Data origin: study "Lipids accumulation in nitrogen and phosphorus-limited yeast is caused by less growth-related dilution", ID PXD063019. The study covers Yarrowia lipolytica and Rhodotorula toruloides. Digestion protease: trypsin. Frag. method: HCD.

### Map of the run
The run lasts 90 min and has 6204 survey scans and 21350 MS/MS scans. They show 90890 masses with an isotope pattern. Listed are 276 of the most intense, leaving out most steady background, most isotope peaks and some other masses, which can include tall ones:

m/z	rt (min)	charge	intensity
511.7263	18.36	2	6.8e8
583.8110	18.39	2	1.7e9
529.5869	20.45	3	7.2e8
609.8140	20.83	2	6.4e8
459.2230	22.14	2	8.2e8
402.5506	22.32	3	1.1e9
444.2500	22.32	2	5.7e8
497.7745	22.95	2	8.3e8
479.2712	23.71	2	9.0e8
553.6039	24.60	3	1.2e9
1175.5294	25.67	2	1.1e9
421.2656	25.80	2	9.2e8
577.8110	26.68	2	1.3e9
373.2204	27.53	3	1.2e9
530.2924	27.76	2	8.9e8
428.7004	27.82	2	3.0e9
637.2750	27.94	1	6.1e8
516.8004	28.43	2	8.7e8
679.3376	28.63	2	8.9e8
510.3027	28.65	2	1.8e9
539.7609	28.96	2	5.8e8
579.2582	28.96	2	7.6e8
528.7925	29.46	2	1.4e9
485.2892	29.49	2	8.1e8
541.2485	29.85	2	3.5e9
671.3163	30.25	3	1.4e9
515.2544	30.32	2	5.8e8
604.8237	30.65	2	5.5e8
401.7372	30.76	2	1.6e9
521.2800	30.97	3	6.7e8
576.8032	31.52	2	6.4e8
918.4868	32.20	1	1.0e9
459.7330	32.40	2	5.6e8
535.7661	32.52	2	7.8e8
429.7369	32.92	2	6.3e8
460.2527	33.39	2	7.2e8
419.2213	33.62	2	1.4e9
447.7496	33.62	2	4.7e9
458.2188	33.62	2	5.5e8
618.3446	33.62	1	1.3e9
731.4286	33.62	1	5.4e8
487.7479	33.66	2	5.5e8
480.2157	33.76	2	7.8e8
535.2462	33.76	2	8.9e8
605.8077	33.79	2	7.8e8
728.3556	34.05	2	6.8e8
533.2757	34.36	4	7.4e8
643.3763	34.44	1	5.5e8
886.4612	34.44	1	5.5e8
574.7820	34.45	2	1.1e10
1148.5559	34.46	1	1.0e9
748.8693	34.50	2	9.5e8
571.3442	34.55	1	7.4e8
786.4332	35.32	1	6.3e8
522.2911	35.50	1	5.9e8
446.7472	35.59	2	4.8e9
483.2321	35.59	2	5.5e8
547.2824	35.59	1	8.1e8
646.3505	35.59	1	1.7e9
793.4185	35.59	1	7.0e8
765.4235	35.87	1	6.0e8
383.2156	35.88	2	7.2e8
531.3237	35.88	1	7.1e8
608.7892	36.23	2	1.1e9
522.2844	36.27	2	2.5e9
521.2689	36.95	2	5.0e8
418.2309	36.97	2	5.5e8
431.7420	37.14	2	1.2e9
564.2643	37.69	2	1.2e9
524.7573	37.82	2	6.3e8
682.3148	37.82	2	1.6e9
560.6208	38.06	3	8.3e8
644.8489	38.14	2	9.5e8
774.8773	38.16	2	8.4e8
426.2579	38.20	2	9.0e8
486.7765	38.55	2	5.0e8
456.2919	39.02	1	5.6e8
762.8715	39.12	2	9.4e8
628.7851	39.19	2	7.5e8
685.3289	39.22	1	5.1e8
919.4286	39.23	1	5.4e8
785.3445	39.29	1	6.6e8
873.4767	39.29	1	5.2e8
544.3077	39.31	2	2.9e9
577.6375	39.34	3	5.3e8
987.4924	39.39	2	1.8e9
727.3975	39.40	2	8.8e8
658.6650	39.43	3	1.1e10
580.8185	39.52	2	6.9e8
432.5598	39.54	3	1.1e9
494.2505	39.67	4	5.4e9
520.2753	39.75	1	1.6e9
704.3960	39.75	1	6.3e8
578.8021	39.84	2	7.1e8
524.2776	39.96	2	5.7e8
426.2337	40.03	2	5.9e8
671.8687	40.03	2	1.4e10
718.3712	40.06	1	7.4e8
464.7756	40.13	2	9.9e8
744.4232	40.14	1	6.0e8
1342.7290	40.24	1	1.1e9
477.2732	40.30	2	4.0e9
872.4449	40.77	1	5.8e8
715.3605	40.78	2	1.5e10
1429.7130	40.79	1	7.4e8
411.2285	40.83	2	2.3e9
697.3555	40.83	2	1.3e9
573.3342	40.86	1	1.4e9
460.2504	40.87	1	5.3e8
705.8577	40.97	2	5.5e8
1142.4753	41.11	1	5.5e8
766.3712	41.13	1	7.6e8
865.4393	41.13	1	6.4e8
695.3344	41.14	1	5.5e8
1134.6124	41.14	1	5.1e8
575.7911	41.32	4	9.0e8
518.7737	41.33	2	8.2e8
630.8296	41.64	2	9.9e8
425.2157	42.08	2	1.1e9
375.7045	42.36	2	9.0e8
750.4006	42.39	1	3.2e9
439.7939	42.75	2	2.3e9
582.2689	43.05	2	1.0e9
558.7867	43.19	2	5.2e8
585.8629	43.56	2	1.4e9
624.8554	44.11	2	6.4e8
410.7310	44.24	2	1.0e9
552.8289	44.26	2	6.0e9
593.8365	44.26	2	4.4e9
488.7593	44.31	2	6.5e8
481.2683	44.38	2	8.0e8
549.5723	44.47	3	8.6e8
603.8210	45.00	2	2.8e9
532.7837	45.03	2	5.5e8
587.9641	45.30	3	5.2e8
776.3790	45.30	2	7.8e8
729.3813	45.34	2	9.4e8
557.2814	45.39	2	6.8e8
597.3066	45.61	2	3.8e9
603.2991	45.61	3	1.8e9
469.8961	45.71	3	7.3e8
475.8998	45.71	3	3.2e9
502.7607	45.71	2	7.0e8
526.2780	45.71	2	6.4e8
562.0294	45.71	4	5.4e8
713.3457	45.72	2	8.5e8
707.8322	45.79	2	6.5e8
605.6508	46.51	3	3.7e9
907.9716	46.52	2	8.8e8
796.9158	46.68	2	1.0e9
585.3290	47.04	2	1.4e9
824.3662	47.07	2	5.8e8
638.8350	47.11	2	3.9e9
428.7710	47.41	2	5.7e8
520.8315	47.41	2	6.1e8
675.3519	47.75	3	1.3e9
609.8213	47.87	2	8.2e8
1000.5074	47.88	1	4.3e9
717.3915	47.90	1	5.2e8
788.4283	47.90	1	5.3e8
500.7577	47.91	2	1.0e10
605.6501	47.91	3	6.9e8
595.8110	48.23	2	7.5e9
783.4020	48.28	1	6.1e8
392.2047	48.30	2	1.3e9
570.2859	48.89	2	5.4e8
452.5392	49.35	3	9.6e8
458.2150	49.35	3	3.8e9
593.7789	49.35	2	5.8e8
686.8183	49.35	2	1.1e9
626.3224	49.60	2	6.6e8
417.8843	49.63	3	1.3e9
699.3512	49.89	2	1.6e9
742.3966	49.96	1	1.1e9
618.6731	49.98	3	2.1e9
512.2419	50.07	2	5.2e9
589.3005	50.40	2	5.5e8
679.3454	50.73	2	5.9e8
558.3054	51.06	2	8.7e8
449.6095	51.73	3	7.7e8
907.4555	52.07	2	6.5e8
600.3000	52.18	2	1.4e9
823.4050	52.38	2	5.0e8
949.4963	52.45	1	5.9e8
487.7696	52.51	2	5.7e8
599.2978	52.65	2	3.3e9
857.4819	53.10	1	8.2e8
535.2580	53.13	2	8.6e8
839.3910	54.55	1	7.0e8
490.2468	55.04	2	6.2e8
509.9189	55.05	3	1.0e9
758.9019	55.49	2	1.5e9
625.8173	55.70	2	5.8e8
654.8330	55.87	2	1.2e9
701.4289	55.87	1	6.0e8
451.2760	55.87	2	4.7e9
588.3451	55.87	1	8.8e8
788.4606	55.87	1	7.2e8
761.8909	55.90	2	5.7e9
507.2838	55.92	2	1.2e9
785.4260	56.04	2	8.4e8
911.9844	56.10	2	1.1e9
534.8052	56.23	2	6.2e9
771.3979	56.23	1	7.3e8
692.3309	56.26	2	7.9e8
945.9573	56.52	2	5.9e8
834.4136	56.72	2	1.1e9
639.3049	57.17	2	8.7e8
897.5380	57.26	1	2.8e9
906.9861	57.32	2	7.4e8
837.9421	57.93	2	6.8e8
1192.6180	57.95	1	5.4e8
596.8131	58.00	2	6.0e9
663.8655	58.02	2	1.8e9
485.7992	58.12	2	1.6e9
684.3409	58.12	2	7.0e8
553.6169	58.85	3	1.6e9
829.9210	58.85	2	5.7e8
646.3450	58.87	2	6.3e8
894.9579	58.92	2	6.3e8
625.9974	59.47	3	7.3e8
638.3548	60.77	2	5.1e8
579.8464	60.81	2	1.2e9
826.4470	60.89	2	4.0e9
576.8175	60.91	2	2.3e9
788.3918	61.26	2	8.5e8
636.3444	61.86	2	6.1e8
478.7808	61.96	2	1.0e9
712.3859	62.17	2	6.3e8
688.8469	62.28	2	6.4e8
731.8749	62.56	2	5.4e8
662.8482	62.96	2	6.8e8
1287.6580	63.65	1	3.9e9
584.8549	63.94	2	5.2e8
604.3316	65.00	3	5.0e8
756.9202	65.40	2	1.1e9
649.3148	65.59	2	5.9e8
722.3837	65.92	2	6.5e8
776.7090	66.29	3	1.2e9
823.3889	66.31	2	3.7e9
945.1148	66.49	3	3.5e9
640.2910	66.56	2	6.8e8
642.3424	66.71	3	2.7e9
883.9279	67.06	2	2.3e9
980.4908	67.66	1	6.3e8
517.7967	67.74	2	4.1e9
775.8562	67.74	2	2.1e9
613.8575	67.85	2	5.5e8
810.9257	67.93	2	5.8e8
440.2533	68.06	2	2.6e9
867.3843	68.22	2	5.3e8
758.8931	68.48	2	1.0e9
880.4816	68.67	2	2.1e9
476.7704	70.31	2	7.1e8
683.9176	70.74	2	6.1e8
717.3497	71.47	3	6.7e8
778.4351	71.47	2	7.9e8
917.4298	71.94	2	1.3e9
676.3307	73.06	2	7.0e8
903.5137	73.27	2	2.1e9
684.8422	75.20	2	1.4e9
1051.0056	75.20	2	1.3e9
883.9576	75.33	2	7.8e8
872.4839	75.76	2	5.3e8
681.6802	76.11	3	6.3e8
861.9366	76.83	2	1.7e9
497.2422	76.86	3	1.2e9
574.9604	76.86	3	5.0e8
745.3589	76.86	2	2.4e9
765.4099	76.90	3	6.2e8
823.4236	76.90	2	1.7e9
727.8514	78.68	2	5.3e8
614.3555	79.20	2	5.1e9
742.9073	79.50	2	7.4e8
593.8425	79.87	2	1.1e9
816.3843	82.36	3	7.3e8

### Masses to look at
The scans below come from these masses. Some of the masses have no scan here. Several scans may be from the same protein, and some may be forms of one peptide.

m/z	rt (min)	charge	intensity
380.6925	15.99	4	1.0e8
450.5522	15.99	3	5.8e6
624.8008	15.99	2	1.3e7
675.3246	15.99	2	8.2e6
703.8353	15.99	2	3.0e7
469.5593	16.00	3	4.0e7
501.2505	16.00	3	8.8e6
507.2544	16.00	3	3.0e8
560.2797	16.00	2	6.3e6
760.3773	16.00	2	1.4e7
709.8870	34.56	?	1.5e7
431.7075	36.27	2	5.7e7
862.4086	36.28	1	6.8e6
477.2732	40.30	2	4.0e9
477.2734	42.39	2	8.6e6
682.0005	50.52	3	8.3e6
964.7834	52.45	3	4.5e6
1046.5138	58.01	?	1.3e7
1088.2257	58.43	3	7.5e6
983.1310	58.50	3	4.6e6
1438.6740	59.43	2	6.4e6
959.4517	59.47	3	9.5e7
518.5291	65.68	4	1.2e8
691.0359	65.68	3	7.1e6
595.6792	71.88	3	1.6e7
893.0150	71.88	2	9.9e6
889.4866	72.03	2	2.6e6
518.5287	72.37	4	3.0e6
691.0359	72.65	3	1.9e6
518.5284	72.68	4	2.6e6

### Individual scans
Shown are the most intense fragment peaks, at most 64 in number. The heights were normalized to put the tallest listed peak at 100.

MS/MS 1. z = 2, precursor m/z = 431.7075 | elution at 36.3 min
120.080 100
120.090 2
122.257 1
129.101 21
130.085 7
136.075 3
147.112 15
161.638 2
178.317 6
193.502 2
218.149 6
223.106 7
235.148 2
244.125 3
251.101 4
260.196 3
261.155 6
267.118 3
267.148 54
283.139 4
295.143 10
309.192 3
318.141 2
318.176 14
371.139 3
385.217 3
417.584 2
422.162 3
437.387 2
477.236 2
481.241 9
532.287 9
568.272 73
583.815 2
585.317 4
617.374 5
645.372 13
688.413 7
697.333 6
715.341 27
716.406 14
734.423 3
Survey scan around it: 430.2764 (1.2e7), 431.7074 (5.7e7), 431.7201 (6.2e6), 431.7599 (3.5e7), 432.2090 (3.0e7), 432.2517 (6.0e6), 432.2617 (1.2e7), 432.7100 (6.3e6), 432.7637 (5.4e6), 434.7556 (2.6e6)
Sequences that fit:
- FFSYGNK, 99%
Fragment annotation: Imm-F (120.080), y1-H2O (129.101), y1-NH3 (130.085), Imm-Y (136.075), y1 (147.112), int(SY-CO) (223.106), y2-NH3 (244.125), int(SY) (251.101), y2 (261.155), a2 (267.148), b2 (295.143), y3 (318.176), y4 (481.241), y5 (568.272), y6-H2O (697.333), y6 (715.341)

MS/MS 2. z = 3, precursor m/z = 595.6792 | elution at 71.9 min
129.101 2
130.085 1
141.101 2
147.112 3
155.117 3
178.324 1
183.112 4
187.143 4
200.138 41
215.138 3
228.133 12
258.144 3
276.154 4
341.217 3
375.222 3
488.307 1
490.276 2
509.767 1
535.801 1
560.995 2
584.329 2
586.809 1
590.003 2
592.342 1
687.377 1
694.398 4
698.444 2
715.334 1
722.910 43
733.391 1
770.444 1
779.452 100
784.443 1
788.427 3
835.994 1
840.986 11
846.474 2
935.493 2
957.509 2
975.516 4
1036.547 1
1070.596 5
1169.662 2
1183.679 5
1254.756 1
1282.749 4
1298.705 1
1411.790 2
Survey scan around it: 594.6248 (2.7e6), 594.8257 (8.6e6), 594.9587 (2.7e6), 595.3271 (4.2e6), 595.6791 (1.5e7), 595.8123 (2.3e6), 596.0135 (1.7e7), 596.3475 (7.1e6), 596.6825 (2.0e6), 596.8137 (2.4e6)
Sequences that fit:
- NILGGTVFREPIIVEK, 99%
Fragment annotation: y1-H2O (129.101), y1-NH3 (130.085), y1 (147.112), a2 (200.138), b2 (228.133), y2-H2O (258.144), y2 (276.154), b3 (341.217), y3 (375.222), y4 (488.307), prec-NH3 3+ (590.003), y12 2+ (694.398), y6 (698.444), y13 2+ (722.910), y14-H2O 2+ (770.444), y14 2+ (779.452), y15 2+ (835.994)

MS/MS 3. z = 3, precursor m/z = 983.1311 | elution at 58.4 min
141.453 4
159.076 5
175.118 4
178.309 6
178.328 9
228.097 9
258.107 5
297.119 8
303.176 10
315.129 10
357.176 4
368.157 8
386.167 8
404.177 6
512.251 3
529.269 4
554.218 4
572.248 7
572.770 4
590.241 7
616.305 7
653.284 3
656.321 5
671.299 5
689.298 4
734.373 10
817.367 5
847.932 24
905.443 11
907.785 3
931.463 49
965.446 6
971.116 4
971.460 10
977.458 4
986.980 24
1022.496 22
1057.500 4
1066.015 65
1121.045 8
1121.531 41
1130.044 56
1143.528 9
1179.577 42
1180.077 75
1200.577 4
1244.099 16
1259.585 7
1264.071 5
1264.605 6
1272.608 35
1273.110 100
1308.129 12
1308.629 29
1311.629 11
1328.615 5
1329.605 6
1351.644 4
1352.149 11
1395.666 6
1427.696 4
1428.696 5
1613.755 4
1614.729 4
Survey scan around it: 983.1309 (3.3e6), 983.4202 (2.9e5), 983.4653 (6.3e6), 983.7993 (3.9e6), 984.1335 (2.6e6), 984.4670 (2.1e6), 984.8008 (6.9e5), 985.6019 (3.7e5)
Sequences that fit:
- ASSSAGEVQSAYDNLRPAPDMAISPEQR, 99%
Fragment annotation: b2 (159.076), y1 (175.118), b3-H2O (228.097), int(EQ) (258.107), y2 (303.176), b4-H2O (315.129), int(EVQ) (357.176), b5-H2O (386.167), b5 (404.177), y4-NH3 (512.251), y4 (529.269), b7 (590.241), y5 (616.305), y12 2+ (656.321), b8-H2O (671.299), y13 2+ (734.373), b9 (817.367), y15 2+ (847.932), y16 2+ (905.443), y8 (931.463), prec-NH3 3+ (977.458), y17 2+ (986.980), y18 2+ (1022.496), y19-NH3 2+ (1057.500), y19 2+ (1066.015), y20-H2O 2+ (1121.045), y20-NH3 2+ (1121.531), y20 2+ (1130.044), y21 2+ (1179.577), y21 2+ isotope (1180.077), y22 2+ (1244.099), y23 2+ (1272.608), y23 2+ isotope (1273.110), y24 2+ (1308.129), y24 2+ isotope (1308.629), y12 (1311.629), y25 2+ (1351.644), y25 2+ isotope (1352.149)

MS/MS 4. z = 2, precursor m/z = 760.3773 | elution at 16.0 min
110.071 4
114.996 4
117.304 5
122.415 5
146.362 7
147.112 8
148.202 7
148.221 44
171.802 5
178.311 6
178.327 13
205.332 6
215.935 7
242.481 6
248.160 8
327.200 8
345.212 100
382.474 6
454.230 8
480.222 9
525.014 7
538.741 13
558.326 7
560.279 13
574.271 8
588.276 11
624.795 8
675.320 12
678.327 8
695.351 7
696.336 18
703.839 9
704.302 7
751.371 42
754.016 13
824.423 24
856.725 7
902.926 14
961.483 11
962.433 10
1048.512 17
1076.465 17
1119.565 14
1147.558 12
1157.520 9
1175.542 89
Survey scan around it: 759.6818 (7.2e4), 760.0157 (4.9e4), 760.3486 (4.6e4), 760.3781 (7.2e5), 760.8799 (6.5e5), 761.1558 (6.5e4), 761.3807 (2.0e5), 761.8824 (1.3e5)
Sequences that fit:
- LGTEASHHENVPTK, 99%
Fragment annotation: Imm-H (110.071), y1 (147.112), y2 (248.160), y3-H2O (327.200), y3 (345.212), b5-H2O (454.230), int(HENV) (480.222), b10 2+ (538.741), y5 (558.326), y10 2+ (560.279), b11 2+ (588.276), y11 2+ (624.795), y12 2+ (675.320), b7-H2O (678.327), b7 (696.336), y13 2+ (703.839), prec-H2O 2+ (751.371), y7 (824.423), y8 (961.483), b9 (962.433), y9 (1048.512), b10 (1076.465), y10 (1119.565), b11-H2O (1157.520), b11 (1175.542)

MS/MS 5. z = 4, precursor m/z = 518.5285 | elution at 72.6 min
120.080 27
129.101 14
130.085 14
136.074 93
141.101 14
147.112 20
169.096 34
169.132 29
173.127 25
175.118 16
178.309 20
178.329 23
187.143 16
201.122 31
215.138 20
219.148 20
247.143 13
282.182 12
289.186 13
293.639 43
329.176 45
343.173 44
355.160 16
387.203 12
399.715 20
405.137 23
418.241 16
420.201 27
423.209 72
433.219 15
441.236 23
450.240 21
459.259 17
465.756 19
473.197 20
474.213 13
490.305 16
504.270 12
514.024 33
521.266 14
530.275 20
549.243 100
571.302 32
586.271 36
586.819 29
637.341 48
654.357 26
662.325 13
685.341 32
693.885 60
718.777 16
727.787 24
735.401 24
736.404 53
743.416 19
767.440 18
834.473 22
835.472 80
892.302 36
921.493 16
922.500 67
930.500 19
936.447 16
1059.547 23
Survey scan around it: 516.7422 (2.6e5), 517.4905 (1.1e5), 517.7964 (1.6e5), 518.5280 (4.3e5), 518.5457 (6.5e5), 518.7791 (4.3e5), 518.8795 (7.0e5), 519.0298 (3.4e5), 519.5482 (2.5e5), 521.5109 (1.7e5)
Sequences that fit:
- REHYVLTLEYLDHIAAK, 99%
Fragment annotation: y1-H2O (129.101), y1-NH3 (130.085), Imm-Y (136.074), y1 (147.112), int(LT-CO) (187.143), y2-NH3 (201.122), int(LT) (215.138), y3 (289.186), b4 2+ (293.639), b5 2+ (343.173), b6 2+ (399.715), b3 (423.209), b7-H2O 2+ (441.236), b7 2+ (450.240), y8 2+ (465.756), prec-H2O 4+ (514.024), y9-H2O 2+ (521.266), y9 2+ (530.275), b9 2+ (571.302), b4 (586.271), y10 2+ (586.819), y11 2+ (637.341), y6 (654.357), b5 (685.341), y12 2+ (693.885), y13 2+ (743.416), y7 (767.440), y8 (930.500), y9 (1059.547)

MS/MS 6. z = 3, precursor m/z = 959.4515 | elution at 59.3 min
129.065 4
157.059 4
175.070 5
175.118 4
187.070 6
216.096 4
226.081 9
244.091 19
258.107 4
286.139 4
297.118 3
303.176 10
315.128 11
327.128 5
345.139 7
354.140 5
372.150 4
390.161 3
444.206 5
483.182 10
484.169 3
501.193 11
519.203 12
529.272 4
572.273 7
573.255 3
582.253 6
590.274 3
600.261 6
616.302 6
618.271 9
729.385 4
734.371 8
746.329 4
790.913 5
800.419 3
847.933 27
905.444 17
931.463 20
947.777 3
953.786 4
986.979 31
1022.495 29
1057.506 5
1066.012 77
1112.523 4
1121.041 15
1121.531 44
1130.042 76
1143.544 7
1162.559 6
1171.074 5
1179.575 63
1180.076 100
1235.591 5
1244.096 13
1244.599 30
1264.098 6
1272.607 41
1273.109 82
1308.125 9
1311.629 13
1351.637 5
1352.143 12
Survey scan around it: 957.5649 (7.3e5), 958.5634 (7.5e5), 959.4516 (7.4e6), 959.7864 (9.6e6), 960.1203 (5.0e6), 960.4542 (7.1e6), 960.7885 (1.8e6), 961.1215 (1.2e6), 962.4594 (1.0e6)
Against scan 3, the neutral mass is about 71.04 Da lighter. The peaks in common include that scan's y17 2+, y18 2+, y19 2+, y20 2+, y21 2+, y22 2+, y23 2+ and y24 2+. Moved by the same mass: that scan's b7 to 519.203 (b6 here), b9 to 746.329 (b8 here).
Sequences that fit:
- SSSAGEVQSAYDNLRPAPDMAISPEQR, 99%
Fragment annotation: int(AG) (129.065), b2-H2O (157.059), b2 (175.070), y1 (175.118), int(GE) (187.070), int(QS) (216.096), b3-H2O (244.091), int(EQ) (258.107), int(GEV) (286.139), y2 (303.176), b4-H2O (315.128), int(SAGE) (345.139), b5-H2O (372.150), b5 (390.161), int(EVQS) (444.206), b6-H2O (501.193), b6 (519.203), y4 (529.272), y10 2+ (572.273), a7 (590.274), b7-H2O (600.261), y5 (616.302), b7 (618.271), y6 (729.385), y13 2+ (734.371), b8 (746.329), y14 2+ (790.913), y7 (800.419), y15 2+ (847.933), y16 2+ (905.444), y8 (931.463), y17 2+ (986.979), y18 2+ (1022.495), y19-NH3 2+ (1057.506), y19 2+ (1066.012), y20-H2O 2+ (1121.041), y20-NH3 2+ (1121.531), y20 2+ (1130.042), y10 (1143.544), y21 2+ (1179.575), y21 2+ isotope (1180.076), y22-NH3 2+ (1235.591), y22 2+ (1244.096), y22 2+ isotope (1244.599), y23-NH3 2+ (1264.098), y23 2+ (1272.607), y23 2+ isotope (1273.109), y24 2+ (1308.125), y12 (1311.629)

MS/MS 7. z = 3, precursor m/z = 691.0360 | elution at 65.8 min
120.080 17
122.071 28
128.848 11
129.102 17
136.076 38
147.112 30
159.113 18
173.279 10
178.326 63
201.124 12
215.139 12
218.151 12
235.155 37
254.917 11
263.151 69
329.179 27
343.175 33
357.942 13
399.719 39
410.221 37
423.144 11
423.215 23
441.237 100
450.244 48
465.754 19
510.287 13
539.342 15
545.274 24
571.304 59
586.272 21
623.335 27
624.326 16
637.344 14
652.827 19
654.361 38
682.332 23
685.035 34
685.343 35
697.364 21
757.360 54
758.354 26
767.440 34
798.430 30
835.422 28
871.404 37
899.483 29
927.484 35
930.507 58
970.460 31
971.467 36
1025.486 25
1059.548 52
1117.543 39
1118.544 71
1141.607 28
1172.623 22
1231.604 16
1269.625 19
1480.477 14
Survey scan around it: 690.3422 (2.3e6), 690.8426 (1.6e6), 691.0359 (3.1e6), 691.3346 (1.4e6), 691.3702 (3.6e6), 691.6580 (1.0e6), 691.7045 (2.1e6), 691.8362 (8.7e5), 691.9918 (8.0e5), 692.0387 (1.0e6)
Same neutral mass as scan 5, in a different charge state, but 7 min earlier. Shared peaks include that scan's b9 2+, y1, y6, y7, y8, y8 2+, y9 and y11 2+.
Sequences that fit:
- REHYVLTLEYLDHIAAK, 99%
Fragment annotation: y1-H2O (129.102), Imm-Y (136.076), y1 (147.112), y2-NH3 (201.124), int(LT) (215.139), y2 (218.151), b5 2+ (343.175), b6 2+ (399.719), b3 (423.215), b7-H2O 2+ (441.237), b7 2+ (450.244), y8 2+ (465.754), b9 2+ (571.304), b4 (586.272), y11 2+ (637.344), b10 2+ (652.827), y6 (654.361), prec-H2O 3+ (685.035), b5 (685.343), y7 (767.440), b6 (798.430), b13 2+ (835.422), b7 (899.483), b15 2+ (927.484), y8 (930.507), y9 (1059.548), b9 (1141.607), y10 (1172.623)

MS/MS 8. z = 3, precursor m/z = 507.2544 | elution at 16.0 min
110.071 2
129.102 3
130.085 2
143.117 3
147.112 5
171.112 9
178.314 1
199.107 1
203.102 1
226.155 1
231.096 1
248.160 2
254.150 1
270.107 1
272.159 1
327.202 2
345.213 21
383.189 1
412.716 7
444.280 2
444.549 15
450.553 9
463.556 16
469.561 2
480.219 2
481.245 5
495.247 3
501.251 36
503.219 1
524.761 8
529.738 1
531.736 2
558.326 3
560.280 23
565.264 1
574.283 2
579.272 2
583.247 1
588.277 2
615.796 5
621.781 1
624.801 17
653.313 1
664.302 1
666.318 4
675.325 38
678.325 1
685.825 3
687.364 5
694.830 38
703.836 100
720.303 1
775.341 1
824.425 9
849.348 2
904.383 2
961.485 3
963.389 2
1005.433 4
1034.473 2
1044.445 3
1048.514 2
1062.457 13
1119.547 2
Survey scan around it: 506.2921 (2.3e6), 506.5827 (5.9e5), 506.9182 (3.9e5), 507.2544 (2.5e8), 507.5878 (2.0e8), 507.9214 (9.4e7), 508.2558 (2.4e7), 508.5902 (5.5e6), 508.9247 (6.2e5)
The same neutral mass as scan 4, at another charge and at about the same time. Recurring here: that scan's y7, y8, y9, y10, y10 2+, y11 2+, y12 2+ and y13 2+.
Sequences that fit:
- LGTEASHHENVPTK, 99%
Fragment annotation: Imm-H (110.071), y1-H2O (129.102), y1-NH3 (130.085), a2 (143.117), y1 (147.112), b2 (171.112), int(PT) (199.107), int(TE-CO) (203.102), int(TE) (231.096), y2 (248.160), b3-H2O (254.150), b3 (272.159), y3-H2O (327.202), y3 (345.213), b4-H2O (383.189), y7 2+ (412.716), y4 (444.280), y12 3+ (450.553), y13 3+ (469.561), int(HENV) (480.219), y8 2+ (481.245), prec-H2O 3+ (501.251), y9 2+ (524.761), b10-H2O 2+ (529.738), y5 (558.326), y10 2+ (560.280), b11-H2O 2+ (579.272), b11 2+ (588.277), y11-H2O 2+ (615.796), y11 2+ (624.801), y12-H2O 2+ (666.318), y12 2+ (675.325), b7-H2O (678.325), y6 (687.364), y13-H2O 2+ (694.830), y13 2+ (703.836), y7 (824.425), y8 (961.485), y9 (1048.514), y10 (1119.547)

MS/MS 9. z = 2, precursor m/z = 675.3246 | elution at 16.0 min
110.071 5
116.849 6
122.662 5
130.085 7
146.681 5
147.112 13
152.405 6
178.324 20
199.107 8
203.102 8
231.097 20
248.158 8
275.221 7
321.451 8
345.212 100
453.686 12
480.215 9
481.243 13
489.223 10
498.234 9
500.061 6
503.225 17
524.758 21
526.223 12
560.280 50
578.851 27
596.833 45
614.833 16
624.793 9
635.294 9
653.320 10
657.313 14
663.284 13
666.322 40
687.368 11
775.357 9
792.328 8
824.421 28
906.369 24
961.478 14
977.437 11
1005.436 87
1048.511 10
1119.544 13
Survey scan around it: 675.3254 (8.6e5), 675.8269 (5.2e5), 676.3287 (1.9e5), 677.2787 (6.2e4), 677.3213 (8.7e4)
Relative to scan 4, this peptide measures about 170.11 Da lighter. The two peak together, so the shorter may have broken off the longer in the ion source. Shared peaks include scan 4's y2, y3, y7, y8, y9, y10, y10 2+ and y11 2+. Shifted by that mass, divided by the ion's charge: that scan's b7 to 526.223 (b5 here), b9 to 792.328 (b7 here), b10 to 906.369 (b8 here), b10 2+ to 453.686 (b8 2+ here), b11 to 1005.436 (b9 here).
Sequences that fit:
- TEASHHENVPTK, 99%
Fragment annotation: Imm-H (110.071), y1-NH3 (130.085), y1 (147.112), int(PT) (199.107), a2 (203.102), b2 (231.097), y2 (248.158), y3 (345.212), b8 2+ (453.686), int(HENV) (480.215), y8 2+ (481.243), b9 2+ (503.225), y9 2+ (524.758), b5 (526.223), y10 2+ (560.280), y11 2+ (624.793), b6 (663.284), prec-H2O 2+ (666.322), y6 (687.368), b7 (792.328), y7 (824.421), b8 (906.369), y8 (961.478), a9 (977.437), b9 (1005.436), y9 (1048.511), y10 (1119.544)

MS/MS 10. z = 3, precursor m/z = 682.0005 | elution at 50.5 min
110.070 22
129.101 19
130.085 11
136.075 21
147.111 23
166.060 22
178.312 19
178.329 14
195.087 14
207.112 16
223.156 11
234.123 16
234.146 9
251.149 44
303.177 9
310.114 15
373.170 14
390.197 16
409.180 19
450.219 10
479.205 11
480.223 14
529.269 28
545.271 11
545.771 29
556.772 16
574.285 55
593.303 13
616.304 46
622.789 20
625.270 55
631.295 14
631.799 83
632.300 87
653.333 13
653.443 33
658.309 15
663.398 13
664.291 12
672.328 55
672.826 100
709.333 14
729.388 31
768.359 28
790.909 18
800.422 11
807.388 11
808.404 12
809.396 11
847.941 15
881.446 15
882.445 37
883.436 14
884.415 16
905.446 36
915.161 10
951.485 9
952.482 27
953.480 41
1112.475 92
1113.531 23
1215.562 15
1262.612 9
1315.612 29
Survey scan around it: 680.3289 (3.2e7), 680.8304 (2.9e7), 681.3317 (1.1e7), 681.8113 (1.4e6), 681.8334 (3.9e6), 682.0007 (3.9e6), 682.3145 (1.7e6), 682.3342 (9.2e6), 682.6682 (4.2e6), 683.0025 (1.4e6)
Relative to scan 6, the neutral mass is about 832.35 Da lighter. The peaks in common include that scan's y2, y4, y5, y6, y7, y14 2+, y15 2+ and y16 2+.
Sequences that fit:
- AYDNLRPAPDMAISPEQR, 99%
Fragment annotation: Imm-Y (136.075), a2 (207.112), y2 (303.177), y4 (529.269), y5 (616.304), b11 2+ (622.789), b12 2+ (658.309), y6 (729.388), y14 2+ (790.909), y7 (800.422), y15 2+ (847.941), b8-H2O (883.436), b8-NH3 (884.415), y16 2+ (905.446), b10 (1113.531), b12 (1315.612)

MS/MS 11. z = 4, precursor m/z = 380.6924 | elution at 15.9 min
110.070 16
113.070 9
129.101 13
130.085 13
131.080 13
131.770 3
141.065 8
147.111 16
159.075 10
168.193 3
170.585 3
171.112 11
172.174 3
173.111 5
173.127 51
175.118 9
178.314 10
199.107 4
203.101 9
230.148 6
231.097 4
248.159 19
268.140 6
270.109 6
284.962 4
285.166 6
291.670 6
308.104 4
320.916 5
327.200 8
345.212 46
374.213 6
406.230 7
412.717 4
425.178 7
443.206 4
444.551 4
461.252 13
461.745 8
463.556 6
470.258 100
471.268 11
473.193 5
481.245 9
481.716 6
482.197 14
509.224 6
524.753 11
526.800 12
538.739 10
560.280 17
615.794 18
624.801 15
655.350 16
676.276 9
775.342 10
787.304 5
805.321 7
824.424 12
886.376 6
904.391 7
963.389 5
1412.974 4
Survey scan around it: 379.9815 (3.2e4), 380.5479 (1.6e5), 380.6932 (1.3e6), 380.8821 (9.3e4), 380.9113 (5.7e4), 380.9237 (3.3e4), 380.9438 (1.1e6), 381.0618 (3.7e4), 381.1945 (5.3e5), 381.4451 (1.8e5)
The same neutral mass as scan 4, at another charge and at about the same time. Recurring here: scan 4's b10 2+, y1, y2, y3, y7, y10 2+ and y11 2+.
Sequences that fit:
- LGTEASHHENVPTK, 99%
Fragment annotation: Imm-H (110.070), y1-H2O (129.101), y1-NH3 (130.085), y1 (147.111), b2 (171.112), y3 2+ (173.111), y2-H2O (230.148), y2 (248.159), y3-H2O (327.200), y3 (345.212), y7 2+ (412.717), int(EASH) (425.178), y8 2+ (481.245), b9 2+ (481.716), y9 2+ (524.753), b10 2+ (538.739), y10 2+ (560.280), y11-H2O 2+ (615.794), y11 2+ (624.801), y7 (824.424)

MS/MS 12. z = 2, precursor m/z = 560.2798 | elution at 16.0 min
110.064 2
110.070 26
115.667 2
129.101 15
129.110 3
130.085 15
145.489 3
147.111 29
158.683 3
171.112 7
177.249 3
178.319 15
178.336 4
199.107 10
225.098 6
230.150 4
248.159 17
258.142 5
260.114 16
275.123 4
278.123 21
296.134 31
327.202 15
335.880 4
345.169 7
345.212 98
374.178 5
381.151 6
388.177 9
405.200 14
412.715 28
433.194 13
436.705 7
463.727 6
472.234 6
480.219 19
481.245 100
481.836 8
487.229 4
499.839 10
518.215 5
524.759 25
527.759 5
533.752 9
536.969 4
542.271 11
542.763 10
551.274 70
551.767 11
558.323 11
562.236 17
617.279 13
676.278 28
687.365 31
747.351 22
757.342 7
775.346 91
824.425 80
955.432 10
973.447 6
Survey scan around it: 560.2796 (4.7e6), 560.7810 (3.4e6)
Relative to scan 9, the neutral mass is about 230.09 Da lighter. The two peak together, so the shorter may have broken off the longer in the ion source. Recurring here: scan 9's y1, y2, y3, y6, y7, y8 2+ and y9 2+. Moved by the same mass: that scan's b5 to 296.134 (b3 here), b6 to 433.194 (b4 here), b7 to 562.236 (b5 here), b8 to 676.278 (b6 here), b9 to 775.346 (b7 here).
Sequences that fit:
- ASHHENVPTK, 99%
Fragment annotation: Imm-H (110.070), y1-H2O (129.101), y1-NH3 (130.085), y1 (147.111), int(PT-CO) (171.112), int(PT) (199.107), int(SH) (225.098), y2-H2O (230.150), y2 (248.159), int(HH) (275.123), b3-H2O (278.123), b3 (296.134), y3-H2O (327.202), y3 (345.212), int(HEN) (381.151), b7 2+ (388.177), a4 (405.200), y7 2+ (412.715), b4 (433.194), b8 2+ (436.705), int(HENV) (480.219), y8 2+ (481.245), b9 2+ (487.229), y9 2+ (524.759), prec-H2O 2+ (551.274), prec-NH3 2+ (551.767), y5 (558.323), b5 (562.236), b6 (676.278), y6 (687.365), a7 (747.351), b7-H2O (757.342), b7 (775.346), y7 (824.425), b9-H2O (955.432), b9 (973.447)

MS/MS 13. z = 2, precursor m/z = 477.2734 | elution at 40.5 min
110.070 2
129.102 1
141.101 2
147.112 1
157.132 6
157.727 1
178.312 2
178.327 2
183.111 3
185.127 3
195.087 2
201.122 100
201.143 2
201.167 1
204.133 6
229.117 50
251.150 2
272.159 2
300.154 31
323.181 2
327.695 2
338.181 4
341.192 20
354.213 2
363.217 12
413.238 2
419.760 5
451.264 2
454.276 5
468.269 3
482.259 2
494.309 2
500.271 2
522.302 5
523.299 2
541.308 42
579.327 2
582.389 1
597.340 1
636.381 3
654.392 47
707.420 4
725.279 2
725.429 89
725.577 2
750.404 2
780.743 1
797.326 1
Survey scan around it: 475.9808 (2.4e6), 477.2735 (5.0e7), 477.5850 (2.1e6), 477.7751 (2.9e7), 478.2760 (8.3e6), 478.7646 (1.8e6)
Sequences that fit:
- DLALSIHGK, 99%
Fragment annotation: Imm-H (110.070), y1-H2O (129.102), y1 (147.112), int(LA-CO) (157.132), int(LA) (185.127), int(HG) (195.087), a2 (201.122), y2 (204.133), b2 (229.117), int(IH) (251.150), a3 (272.159), b3 (300.154), y3-H2O (323.181), y6 2+ (327.695), int(SIH) (338.181), y3 (341.192), y7-H2O 2+ (354.213), y7 2+ (363.217), b4 (413.238), y8 2+ (419.760), int(LSIH) (451.264), y4 (454.276), prec-H2O 2+ (468.269), b5-H2O (482.259), b5 (500.271), y5-H2O (523.299), y5 (541.308), y6-H2O (636.381), y6 (654.392), y7-H2O (707.420), y7 (725.429), b7 (750.404)

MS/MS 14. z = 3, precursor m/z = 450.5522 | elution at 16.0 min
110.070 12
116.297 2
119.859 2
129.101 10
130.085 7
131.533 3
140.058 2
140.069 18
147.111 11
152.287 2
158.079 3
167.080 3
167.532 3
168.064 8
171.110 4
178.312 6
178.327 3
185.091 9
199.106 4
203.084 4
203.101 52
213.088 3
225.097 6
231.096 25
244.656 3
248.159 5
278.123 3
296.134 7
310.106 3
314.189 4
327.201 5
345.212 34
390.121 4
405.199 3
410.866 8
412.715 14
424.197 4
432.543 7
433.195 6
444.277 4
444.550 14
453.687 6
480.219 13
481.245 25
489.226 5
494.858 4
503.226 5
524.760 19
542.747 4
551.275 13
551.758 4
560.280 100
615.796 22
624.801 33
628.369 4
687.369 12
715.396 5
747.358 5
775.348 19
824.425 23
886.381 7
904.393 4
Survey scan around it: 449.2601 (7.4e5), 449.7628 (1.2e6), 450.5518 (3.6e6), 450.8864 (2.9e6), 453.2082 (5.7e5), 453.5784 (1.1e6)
Same neutral mass as scan 9, at another charge and at about the same time. Shared peaks include scan 9's y2, y3, y6, y7, y8 2+, y9 2+, y10 2+ and y11 2+.
Sequences that fit:
- TEASHHENVPTK, 99%
Fragment annotation: Imm-H (110.070), y1-H2O (129.101), y1-NH3 (130.085), y1 (147.111), int(PT) (199.106), a2 (203.101), b2-H2O (213.088), int(SH) (225.097), b2 (231.096), y2 (248.159), int(ASH-H2O) (278.123), int(ASH) (296.134), y3-H2O (327.201), y3 (345.212), y7 2+ (412.715), int(ASHH) (433.195), y4 (444.277), prec-H2O 3+ (444.550), b8 2+ (453.687), int(HENV) (480.219), y8 2+ (481.245), b9 2+ (503.226), y9 2+ (524.760), b10-H2O 2+ (542.747), y10-H2O 2+ (551.275), y10 2+ (560.280), y11-H2O 2+ (615.796), y11 2+ (624.801), y6 (687.369), y7 (824.425)

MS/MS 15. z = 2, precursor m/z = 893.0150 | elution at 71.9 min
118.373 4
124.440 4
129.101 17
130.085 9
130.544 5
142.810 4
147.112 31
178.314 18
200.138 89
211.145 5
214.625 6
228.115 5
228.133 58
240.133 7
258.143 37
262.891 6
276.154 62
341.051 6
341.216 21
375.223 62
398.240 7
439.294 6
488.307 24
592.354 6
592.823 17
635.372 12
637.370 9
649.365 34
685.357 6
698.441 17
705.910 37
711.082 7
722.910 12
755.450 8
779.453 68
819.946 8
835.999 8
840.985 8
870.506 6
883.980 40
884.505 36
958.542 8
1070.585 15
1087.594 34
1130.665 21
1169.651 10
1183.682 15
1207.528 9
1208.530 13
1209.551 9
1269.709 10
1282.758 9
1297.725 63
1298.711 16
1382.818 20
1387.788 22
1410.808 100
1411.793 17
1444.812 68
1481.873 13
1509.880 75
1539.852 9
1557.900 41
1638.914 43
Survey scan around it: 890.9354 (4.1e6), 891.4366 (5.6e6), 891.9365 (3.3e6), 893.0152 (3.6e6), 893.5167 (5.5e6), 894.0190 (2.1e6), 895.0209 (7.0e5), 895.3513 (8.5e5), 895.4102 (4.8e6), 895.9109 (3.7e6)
The same neutral mass as scan 2, at another charge and at about the same time. The peaks in common include scan 2's y1, y2, y3, y4, y6, y13 2+, y14 2+ and y15 2+.
Sequences that fit:
- NILGGTVFREPIIVEK, 99%
Fragment annotation: y1-H2O (129.101), y1-NH3 (130.085), y1 (147.112), a2 (200.138), int(PI) (211.145), b2 (228.133), y2-H2O (258.143), y2 (276.154), b3 (341.216), y3 (375.223), b4 (398.240), y4 (488.307), b11 2+ (592.823), b7-H2O (637.370), b12 2+ (649.365), y6 (698.441), b13 2+ (705.910), y13 2+ (722.910), b14 2+ (755.450), y14 2+ (779.453), y15 2+ (835.999), prec-NH3 2+ (884.505), b9 (958.542), b10 (1087.594), y9 (1130.665), b12 (1297.725), a13 (1382.818), y12 (1387.788), b13 (1410.808), y13 (1444.812), a14 (1481.873), b14 (1509.880), y14 (1557.900), b15 (1638.914)

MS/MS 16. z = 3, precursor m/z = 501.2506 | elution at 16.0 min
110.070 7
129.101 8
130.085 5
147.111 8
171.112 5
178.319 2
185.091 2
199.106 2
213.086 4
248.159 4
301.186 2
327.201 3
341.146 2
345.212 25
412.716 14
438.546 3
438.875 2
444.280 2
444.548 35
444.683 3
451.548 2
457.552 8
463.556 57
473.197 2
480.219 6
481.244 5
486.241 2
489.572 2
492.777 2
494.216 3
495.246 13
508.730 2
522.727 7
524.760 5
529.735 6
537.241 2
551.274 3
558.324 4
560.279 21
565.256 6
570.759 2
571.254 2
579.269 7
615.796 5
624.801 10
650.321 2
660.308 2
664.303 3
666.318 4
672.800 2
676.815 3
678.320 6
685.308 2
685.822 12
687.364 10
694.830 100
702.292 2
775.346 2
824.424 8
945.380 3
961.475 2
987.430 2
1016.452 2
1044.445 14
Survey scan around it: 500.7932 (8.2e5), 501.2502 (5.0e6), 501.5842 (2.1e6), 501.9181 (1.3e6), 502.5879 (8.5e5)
Against scan 4, this peptide measures about 18.01 Da lighter. The peaks in common include that scan's y1, y2, y3, y5, y7, y8, y10 2+ and y11 2+. Shifted by that mass, divided by the ion's charge: that scan's b7 to 678.320, b10 2+ to 529.735, b11 2+ to 579.269, y12 2+ to 666.318, y13 2+ to 694.830.
Sequences that fit:
- LGT[-18.0106]EASHHENVPTK, 55%
- LGTE[-18.0106]ASHHENVPTK, 30%
Fragment annotation, assuming the first: Imm-H (110.070), y1-H2O (129.101), y1-NH3 (130.085), y1 (147.111), b2 (171.112), int(T[-18.0106]E-CO) (185.091), int(PT) (199.106), int(T[-18.0106]E) (213.086), y2 (248.159), y3-H2O (327.201), int(GT[-18.0106]EA) (341.146), y3 (345.212), y7 2+ (412.716), y4 (444.280), y12 3+ (444.548), y13 3+ (463.556), int(HENV) (480.219), y8 2+ (481.244), prec-H2O 3+ (495.246), y9 2+ (524.760), b10 2+ (529.735), y10-H2O 2+ (551.274), y5 (558.324), y10 2+ (560.279), b11-NH3 2+ (570.759), b11 2+ (579.269), y11-H2O 2+ (615.796), y11 2+ (624.801), a7 (650.321), b7-H2O (660.308), y12 2+ (666.318), b7 (678.320), y13-H2O 2+ (685.822), y6 (687.364), y13 2+ (694.830), y7 (824.424), y8 (961.475)

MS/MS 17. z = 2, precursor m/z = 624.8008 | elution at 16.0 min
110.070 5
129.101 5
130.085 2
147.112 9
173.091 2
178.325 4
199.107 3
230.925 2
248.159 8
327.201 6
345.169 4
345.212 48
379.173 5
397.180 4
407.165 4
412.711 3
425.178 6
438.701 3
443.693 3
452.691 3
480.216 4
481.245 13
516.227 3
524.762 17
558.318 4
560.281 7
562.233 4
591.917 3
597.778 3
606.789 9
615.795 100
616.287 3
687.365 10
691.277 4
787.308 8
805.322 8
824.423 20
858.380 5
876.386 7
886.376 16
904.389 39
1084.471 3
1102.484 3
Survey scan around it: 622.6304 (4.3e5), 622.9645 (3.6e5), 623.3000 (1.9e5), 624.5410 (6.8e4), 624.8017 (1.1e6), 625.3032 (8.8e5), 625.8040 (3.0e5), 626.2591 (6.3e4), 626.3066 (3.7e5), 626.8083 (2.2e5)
Relative to scan 9, this peptide measures about 101.05 Da lighter. The two peak together, so the shorter may have broken off the longer in the ion source. Recurring here: scan 9's y1, y2, y3, y6, y7, y8 2+, y9 2+ and y10 2+. Shifted by that mass: that scan's b5 to 425.178 (b4 here), b6 to 562.233 (b5 here), b7 to 691.277 (b6 here), b8 to 805.322 (b7 here), b9 to 904.389 (b8 here).
Sequences that fit:
- EASHHENVPTK, 99%
Fragment annotation: Imm-H (110.070), y1-H2O (129.101), y1-NH3 (130.085), y1 (147.112), a2 (173.091), int(PT) (199.107), y2 (248.159), y3-H2O (327.201), y3 (345.212), a4 (397.180), b4-H2O (407.165), y7 2+ (412.711), b4 (425.178), b8-H2O 2+ (443.693), b8 2+ (452.691), int(HENV) (480.216), y8 2+ (481.245), y9 2+ (524.762), y5 (558.318), y10 2+ (560.281), b5 (562.233), prec-H2O 2+ (615.795), prec-NH3 2+ (616.287), y6 (687.365), b6 (691.277), b7-H2O (787.308), b7 (805.322), y7 (824.423), b8-H2O (886.376), b8 (904.389), b10-H2O (1084.471), b10 (1102.484)

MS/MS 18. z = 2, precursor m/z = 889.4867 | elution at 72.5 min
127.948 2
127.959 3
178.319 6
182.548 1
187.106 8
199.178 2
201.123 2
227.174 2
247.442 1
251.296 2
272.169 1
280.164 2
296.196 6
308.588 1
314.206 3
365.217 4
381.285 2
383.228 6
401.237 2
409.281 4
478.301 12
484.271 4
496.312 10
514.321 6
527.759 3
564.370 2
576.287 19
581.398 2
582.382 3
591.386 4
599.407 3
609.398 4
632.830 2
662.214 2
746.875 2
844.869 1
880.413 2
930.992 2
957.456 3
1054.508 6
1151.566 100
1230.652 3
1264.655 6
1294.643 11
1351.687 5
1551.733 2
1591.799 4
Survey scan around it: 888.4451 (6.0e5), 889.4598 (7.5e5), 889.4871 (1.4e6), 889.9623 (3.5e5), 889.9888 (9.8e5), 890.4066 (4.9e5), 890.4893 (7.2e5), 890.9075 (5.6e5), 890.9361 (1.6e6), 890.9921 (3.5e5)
Sequences that fit:
- LLSLSLPPPTASEAEPR, 99%
Fragment annotation: a2 (199.178), int(LS) (201.123), b2 (227.174), y2 (272.169), b3-H2O (296.196), b3 (314.206), int(LSLS) (401.237), b4-H2O (409.281), b5-H2O (496.312), b5 (514.321), y10 2+ (527.759), y11 2+ (576.287), b6-H2O (609.398), y12 2+ (632.830), y9 (957.456), y10 (1054.508), y11 (1151.566), y12 (1264.655), y13 (1351.687)

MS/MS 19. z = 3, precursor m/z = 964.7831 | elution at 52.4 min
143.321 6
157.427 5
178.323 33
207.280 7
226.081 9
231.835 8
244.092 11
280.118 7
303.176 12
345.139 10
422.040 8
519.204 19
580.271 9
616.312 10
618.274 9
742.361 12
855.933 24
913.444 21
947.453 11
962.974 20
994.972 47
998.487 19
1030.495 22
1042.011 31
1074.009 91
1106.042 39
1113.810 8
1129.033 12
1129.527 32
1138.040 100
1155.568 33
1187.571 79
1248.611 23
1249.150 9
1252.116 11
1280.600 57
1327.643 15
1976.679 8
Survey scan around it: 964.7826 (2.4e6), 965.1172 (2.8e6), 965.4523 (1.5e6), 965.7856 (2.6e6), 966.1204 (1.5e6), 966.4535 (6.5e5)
Relative to scan 6, this peptide measures about 15.99 Da heavier. Shared peaks include scan 6's b6, b7, y2 and y5. Shifted by that mass, divided by the ion's charge: scan 6's y8 to 947.453, y10 2+ to 580.271, y12 to 1327.643, y13 2+ to 742.361, y15 2+ to 855.933.
Sequences that fit:
- SSSAGEVQSAYDNLRPAPDM[+15.9949]AISPEQR, 98%
Fragment annotation: b3-H2O (244.092), y2 (303.176), int(SAGE) (345.139), b6 (519.204), y10 2+ (580.271), y5 (616.312), b7 (618.274), y13 2+ (742.361), y15 2+ (855.933), y16 2+ (913.444), y8 (947.453), y17-CH4SO 2+ (962.974), y17 2+ (994.972), y9-CH4SO (998.487), y18 2+ (1030.495), y19-CH4SO 2+ (1042.011), y19 2+ (1074.009), y20-CH4SO 2+ (1106.042), y20-H2O 2+ (1129.033), y20-NH3 2+ (1129.527), y20 2+ (1138.040), y21-CH4SO 2+ (1155.568), y21 2+ (1187.571), y23-CH4SO 2+ (1248.611), y22 2+ (1252.116), y23 2+ (1280.600), y12 (1327.643)

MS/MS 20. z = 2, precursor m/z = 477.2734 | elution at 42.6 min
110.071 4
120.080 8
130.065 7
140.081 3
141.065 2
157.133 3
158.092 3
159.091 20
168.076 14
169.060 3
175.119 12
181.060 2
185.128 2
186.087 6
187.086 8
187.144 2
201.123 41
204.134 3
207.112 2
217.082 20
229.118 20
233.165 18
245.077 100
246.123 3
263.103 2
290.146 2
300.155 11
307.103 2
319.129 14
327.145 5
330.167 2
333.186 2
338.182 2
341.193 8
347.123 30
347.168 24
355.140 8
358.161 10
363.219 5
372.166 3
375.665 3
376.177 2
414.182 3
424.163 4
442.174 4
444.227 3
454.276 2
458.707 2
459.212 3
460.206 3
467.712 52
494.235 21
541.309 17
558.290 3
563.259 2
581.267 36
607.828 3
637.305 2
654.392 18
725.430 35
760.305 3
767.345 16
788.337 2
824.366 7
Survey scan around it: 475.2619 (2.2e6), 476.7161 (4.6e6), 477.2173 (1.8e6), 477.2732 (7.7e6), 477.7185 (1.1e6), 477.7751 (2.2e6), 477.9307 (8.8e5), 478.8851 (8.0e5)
Same precursor as scan 13, but 2 min later. Shared peaks include that scan's b3, y2, y3, y4, y5, y6, y7 and y7 2+.
Sequences that fit:
- DLALSIHGK, 99%
Fragment annotation: Imm-H (110.071), a2 (201.123), y2 (204.134), b2 (229.118), b3 (300.155), int(SIH) (338.182), y3 (341.193), y7 2+ (363.219), y4 (454.276), y5 (541.309), y6 (654.392), y7 (725.430)
Another precursor seems to contribute: QGWSFGDR, charge 2, m/z 476.72; its peaks: y1 (175.119), b2 (186.087), y2 (290.146), y3 (347.168), b3 (372.166), y4 (494.235), y5 (581.267), y6 (767.345), y7 (824.366)

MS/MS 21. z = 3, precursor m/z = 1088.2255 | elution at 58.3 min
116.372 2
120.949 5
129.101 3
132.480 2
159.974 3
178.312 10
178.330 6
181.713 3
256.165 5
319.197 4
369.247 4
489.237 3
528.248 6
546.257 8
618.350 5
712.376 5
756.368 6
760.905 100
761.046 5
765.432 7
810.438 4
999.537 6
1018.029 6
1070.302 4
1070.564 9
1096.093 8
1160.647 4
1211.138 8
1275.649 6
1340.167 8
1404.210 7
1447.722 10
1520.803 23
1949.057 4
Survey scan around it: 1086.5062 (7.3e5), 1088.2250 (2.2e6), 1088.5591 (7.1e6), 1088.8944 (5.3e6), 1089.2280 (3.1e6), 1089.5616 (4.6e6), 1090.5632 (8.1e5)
Sequences that fit:
- GVVLSQEETEGVTSGAVVPPGQAAPHPPTPTPR, 90%
Fragment annotation: a2 (129.101), b3 (256.165), b4 (369.247), y14 2+ (712.376), y15 2+ (760.905), y7 (765.432), y16 2+ (810.438), y9 (999.537), y21 2+ (1018.029), y10 (1070.564), y23 2+ (1096.093), y25 2+ (1211.138), y26 2+ (1275.649), y27 2+ (1340.167), y28 2+ (1404.210), y29 2+ (1447.722), y15 (1520.803)

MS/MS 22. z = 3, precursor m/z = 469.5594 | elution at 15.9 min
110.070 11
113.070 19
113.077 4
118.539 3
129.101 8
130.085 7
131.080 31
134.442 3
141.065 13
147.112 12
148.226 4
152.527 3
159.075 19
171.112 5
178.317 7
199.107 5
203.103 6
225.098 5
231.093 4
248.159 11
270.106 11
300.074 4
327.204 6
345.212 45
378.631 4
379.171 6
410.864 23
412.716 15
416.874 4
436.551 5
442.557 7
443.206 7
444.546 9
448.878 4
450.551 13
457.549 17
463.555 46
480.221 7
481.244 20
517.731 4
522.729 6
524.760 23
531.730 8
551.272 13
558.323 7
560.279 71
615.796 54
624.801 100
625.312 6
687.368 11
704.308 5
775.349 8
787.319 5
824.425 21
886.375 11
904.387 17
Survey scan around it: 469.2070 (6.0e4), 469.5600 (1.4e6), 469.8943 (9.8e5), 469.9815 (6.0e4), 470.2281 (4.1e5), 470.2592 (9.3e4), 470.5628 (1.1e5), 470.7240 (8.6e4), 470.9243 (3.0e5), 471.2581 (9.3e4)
Relative to scan 14, this peptide measures about 57.02 Da heavier. The two peak together, so the shorter may have broken off the longer in the ion source. The peaks in common include that scan's y3, y6, y7, y7 2+, y8 2+, y9 2+, y10 2+ and y11 2+. Moved by the same mass, divided by the ion's charge: that scan's b9 2+ to 531.730 (b10 2+ here).
Sequences that fit:
- GTEASHHENVPTK, 99%
Fragment annotation: Imm-H (110.070), y1-H2O (129.101), y1-NH3 (130.085), a2 (131.080), b2-H2O (141.065), y1 (147.112), b2 (159.075), int(PT-CO) (171.112), int(PT) (199.107), int(SH) (225.098), y2 (248.159), b3-H2O (270.106), y3-H2O (327.204), y3 (345.212), y7 2+ (412.716), y12 3+ (450.551), prec-H2O 3+ (463.555), int(HENV) (480.221), y8 2+ (481.244), b10-H2O 2+ (522.729), y9 2+ (524.760), b10 2+ (531.730), y10-H2O 2+ (551.272), y5 (558.323), y10 2+ (560.279), y11-H2O 2+ (615.796), y11 2+ (624.801), y6 (687.368), y7 (824.425)

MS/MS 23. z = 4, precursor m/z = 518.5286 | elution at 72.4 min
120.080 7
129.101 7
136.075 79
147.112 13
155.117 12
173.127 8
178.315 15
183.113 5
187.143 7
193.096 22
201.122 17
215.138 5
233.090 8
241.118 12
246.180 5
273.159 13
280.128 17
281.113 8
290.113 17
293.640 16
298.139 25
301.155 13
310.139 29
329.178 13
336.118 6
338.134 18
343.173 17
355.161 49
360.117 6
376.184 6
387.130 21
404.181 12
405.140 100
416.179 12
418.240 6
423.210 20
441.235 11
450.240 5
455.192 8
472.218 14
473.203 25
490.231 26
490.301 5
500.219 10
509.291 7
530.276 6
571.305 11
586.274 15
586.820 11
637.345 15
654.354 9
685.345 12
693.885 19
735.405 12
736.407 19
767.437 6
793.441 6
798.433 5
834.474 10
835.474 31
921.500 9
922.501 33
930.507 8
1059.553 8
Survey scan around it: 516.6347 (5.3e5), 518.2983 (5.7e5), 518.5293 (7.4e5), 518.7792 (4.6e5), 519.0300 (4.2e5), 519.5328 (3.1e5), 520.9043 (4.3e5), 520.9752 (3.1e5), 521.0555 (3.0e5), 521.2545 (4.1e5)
The same precursor as scan 5 and at about the same time. The peaks in common include that scan's y6, y7, y8, y9, y9 2+, y10 2+, y11 2+ and y12 2+.
Sequences that fit:
- REHYVLTLEYLDHIAAK, 99%
Fragment annotation: y1-H2O (129.101), Imm-Y (136.075), y1 (147.112), y2-NH3 (201.122), b4 2+ (293.640), b5 2+ (343.173), b3 (423.210), b7-H2O 2+ (441.235), b7 2+ (450.240), y9 2+ (530.276), b9 2+ (571.305), b4 (586.274), y10 2+ (586.820), y11 2+ (637.345), y6 (654.354), b5 (685.345), y12 2+ (693.885), y7 (767.437), b6 (798.433), y8 (930.507), y9 (1059.553)

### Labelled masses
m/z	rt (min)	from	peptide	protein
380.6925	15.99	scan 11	LGTEASHHENVPTK	BY PROTMAP: gi|472581777|gb|EMS19492.1| MFS transporter, sugar:H+ symporter [Rhodosporidium toruloides NP11] gi|647402513|emb|CDR48746.1| RHTO0S20e00496g1_1 [Rhodosporidium toruloides] (A0A0K3CUF1)
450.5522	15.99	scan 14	TEASHHENVPTK	BY PROTMAP: gi|472581777|gb|EMS19492.1| MFS transporter, sugar:H+ symporter [Rhodosporidium toruloides NP11] gi|647402513|emb|CDR48746.1| RHTO0S20e00496g1_1 [Rhodosporidium toruloides] (A0A0K3CUF1)
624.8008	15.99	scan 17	EASHHENVPTK	BY PROTMAP: gi|472581777|gb|EMS19492.1| MFS transporter, sugar:H+ symporter [Rhodosporidium toruloides NP11] gi|647402513|emb|CDR48746.1| RHTO0S20e00496g1_1 [Rhodosporidium toruloides] (A0A0K3CUF1)
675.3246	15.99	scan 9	TEASHHENVPTK	BY PROTMAP: gi|472581777|gb|EMS19492.1| MFS transporter, sugar:H+ symporter [Rhodosporidium toruloides NP11] gi|647402513|emb|CDR48746.1| RHTO0S20e00496g1_1 [Rhodosporidium toruloides] (A0A0K3CUF1)
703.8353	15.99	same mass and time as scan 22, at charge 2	GTEASHHENVPTK	BY PROTMAP: gi|472581777|gb|EMS19492.1| MFS transporter, sugar:H+ symporter [Rhodosporidium toruloides NP11] gi|647402513|emb|CDR48746.1| RHTO0S20e00496g1_1 [Rhodosporidium toruloides] (A0A0K3CUF1)
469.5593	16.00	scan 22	GTEASHHENVPTK	BY PROTMAP: gi|472581777|gb|EMS19492.1| MFS transporter, sugar:H+ symporter [Rhodosporidium toruloides NP11] gi|647402513|emb|CDR48746.1| RHTO0S20e00496g1_1 [Rhodosporidium toruloides] (A0A0K3CUF1)
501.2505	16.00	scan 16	LGT[-18.0106]EASHHENVPTK (site uncertain)	BY PROTMAP: gi|472581777|gb|EMS19492.1| MFS transporter, sugar:H+ symporter [Rhodosporidium toruloides NP11] gi|647402513|emb|CDR48746.1| RHTO0S20e00496g1_1 [Rhodosporidium toruloides] (A0A0K3CUF1)
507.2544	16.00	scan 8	LGTEASHHENVPTK	BY PROTMAP: gi|472581777|gb|EMS19492.1| MFS transporter, sugar:H+ symporter [Rhodosporidium toruloides NP11] gi|647402513|emb|CDR48746.1| RHTO0S20e00496g1_1 [Rhodosporidium toruloides] (A0A0K3CUF1)
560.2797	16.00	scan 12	ASHHENVPTK	BY PROTMAP: gi|472581777|gb|EMS19492.1| MFS transporter, sugar:H+ symporter [Rhodosporidium toruloides NP11] gi|647402513|emb|CDR48746.1| RHTO0S20e00496g1_1 [Rhodosporidium toruloides] (A0A0K3CUF1)
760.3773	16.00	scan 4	LGTEASHHENVPTK	BY PROTMAP: gi|472581777|gb|EMS19492.1| MFS transporter, sugar:H+ symporter [Rhodosporidium toruloides NP11] gi|647402513|emb|CDR48746.1| RHTO0S20e00496g1_1 [Rhodosporidium toruloides] (A0A0K3CUF1)
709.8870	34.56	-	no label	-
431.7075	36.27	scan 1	FFSYGNK	BY PROTMAP: gi|472581777|gb|EMS19492.1| MFS transporter, sugar:H+ symporter [Rhodosporidium toruloides NP11] gi|647402513|emb|CDR48746.1| RHTO0S20e00496g1_1 [Rhodosporidium toruloides] (A0A0K3CUF1)
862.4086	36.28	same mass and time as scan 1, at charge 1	FFSYGNK	BY PROTMAP: gi|472581777|gb|EMS19492.1| MFS transporter, sugar:H+ symporter [Rhodosporidium toruloides NP11] gi|647402513|emb|CDR48746.1| RHTO0S20e00496g1_1 [Rhodosporidium toruloides] (A0A0K3CUF1)
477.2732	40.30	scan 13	DLALSIHGK	isocitrate dehydrogenase (NADP(+)) (A0A0K3CMN9)
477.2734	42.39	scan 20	DLALSIHGK	isocitrate dehydrogenase (NADP(+)) (A0A0K3CMN9)
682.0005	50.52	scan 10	AYDNLRPAPDMAISPEQR	isocitrate dehydrogenase (NADP(+)) (A0A0K3CMN9)
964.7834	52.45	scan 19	SSSAGEVQSAYDNLRPAPDM[+15.9949]AISPEQR	isocitrate dehydrogenase (NADP(+)) (A0A0K3CMN9)
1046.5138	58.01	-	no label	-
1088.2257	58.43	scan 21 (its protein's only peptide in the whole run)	GVVLSQEETEGVTSGAVVPPGQAAPHPPTPTPR	BY PROTMAP: gi|472581270|gb|EMS19014.1| protein phosphatase [Rhodosporidium toruloides NP11] gi|647399928|emb|CDR44912.1| RHTO0S10e03092g1_1 [Rhodosporidium toruloides] (A0A0K3CG44) (rests on one peptide)
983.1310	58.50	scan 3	ASSSAGEVQSAYDNLRPAPDMAISPEQR	isocitrate dehydrogenase (NADP(+)) (A0A0K3CMN9)
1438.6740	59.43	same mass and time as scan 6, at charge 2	SSSAGEVQSAYDNLRPAPDMAISPEQR	isocitrate dehydrogenase (NADP(+)) (A0A0K3CMN9)
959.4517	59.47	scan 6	SSSAGEVQSAYDNLRPAPDMAISPEQR	isocitrate dehydrogenase (NADP(+)) (A0A0K3CMN9)
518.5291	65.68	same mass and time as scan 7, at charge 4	REHYVLTLEYLDHIAAK	isocitrate dehydrogenase (NADP(+)) (A0A0K3CMN9)
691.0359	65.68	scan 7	REHYVLTLEYLDHIAAK	isocitrate dehydrogenase (NADP(+)) (A0A0K3CMN9)
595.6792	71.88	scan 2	NILGGTVFREPIIVEK	isocitrate dehydrogenase (NADP(+)) (A0A0K3CMN9) (or a close relative)
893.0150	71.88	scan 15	NILGGTVFREPIIVEK	isocitrate dehydrogenase (NADP(+)) (A0A0K3CMN9) (or a close relative)
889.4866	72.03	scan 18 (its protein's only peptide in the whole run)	LLSLSLPPPTASEAEPR	OHCU decarboxylase protein (A0A511KAE1) (rests on one peptide)
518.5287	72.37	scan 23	REHYVLTLEYLDHIAAK	isocitrate dehydrogenase (NADP(+)) (A0A0K3CMN9)
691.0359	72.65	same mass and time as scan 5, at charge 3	REHYVLTLEYLDHIAAK	isocitrate dehydrogenase (NADP(+)) (A0A0K3CMN9)
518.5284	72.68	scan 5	REHYVLTLEYLDHIAAK	isocitrate dehydrogenase (NADP(+)) (A0A0K3CMN9)

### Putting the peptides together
- Scans 1, 4, 8, 9, 11, 12, 14, 16, 17 and 22: 6 peptides of BY PROTMAP: gi|472581777|gb|EMS19492.1| MFS transporter, sugar:H+ symporter [Rhodosporidium toruloides NP11] gi|647402513|emb|CDR48746.1| RHTO0S20e00496g1_1 [Rhodosporidium toruloides] (FGENESH: predicted gene_15.18, A0A0K3CUF1). These scans cover residues 343-349 and 558-571 of its 578 residues.
- Scans 2, 3, 5, 6, 7, 10, 13, 15, 19, 20 and 23: 6 peptides of isocitrate dehydrogenase (NADP(+)) (FGENESH: predicted gene_15.66, A0A0K3CMN9). These scans cover residues 82-109, 207-222, 482-490 and 494-510 of its 522 residues. 1 of the peptides could also come from a close relative.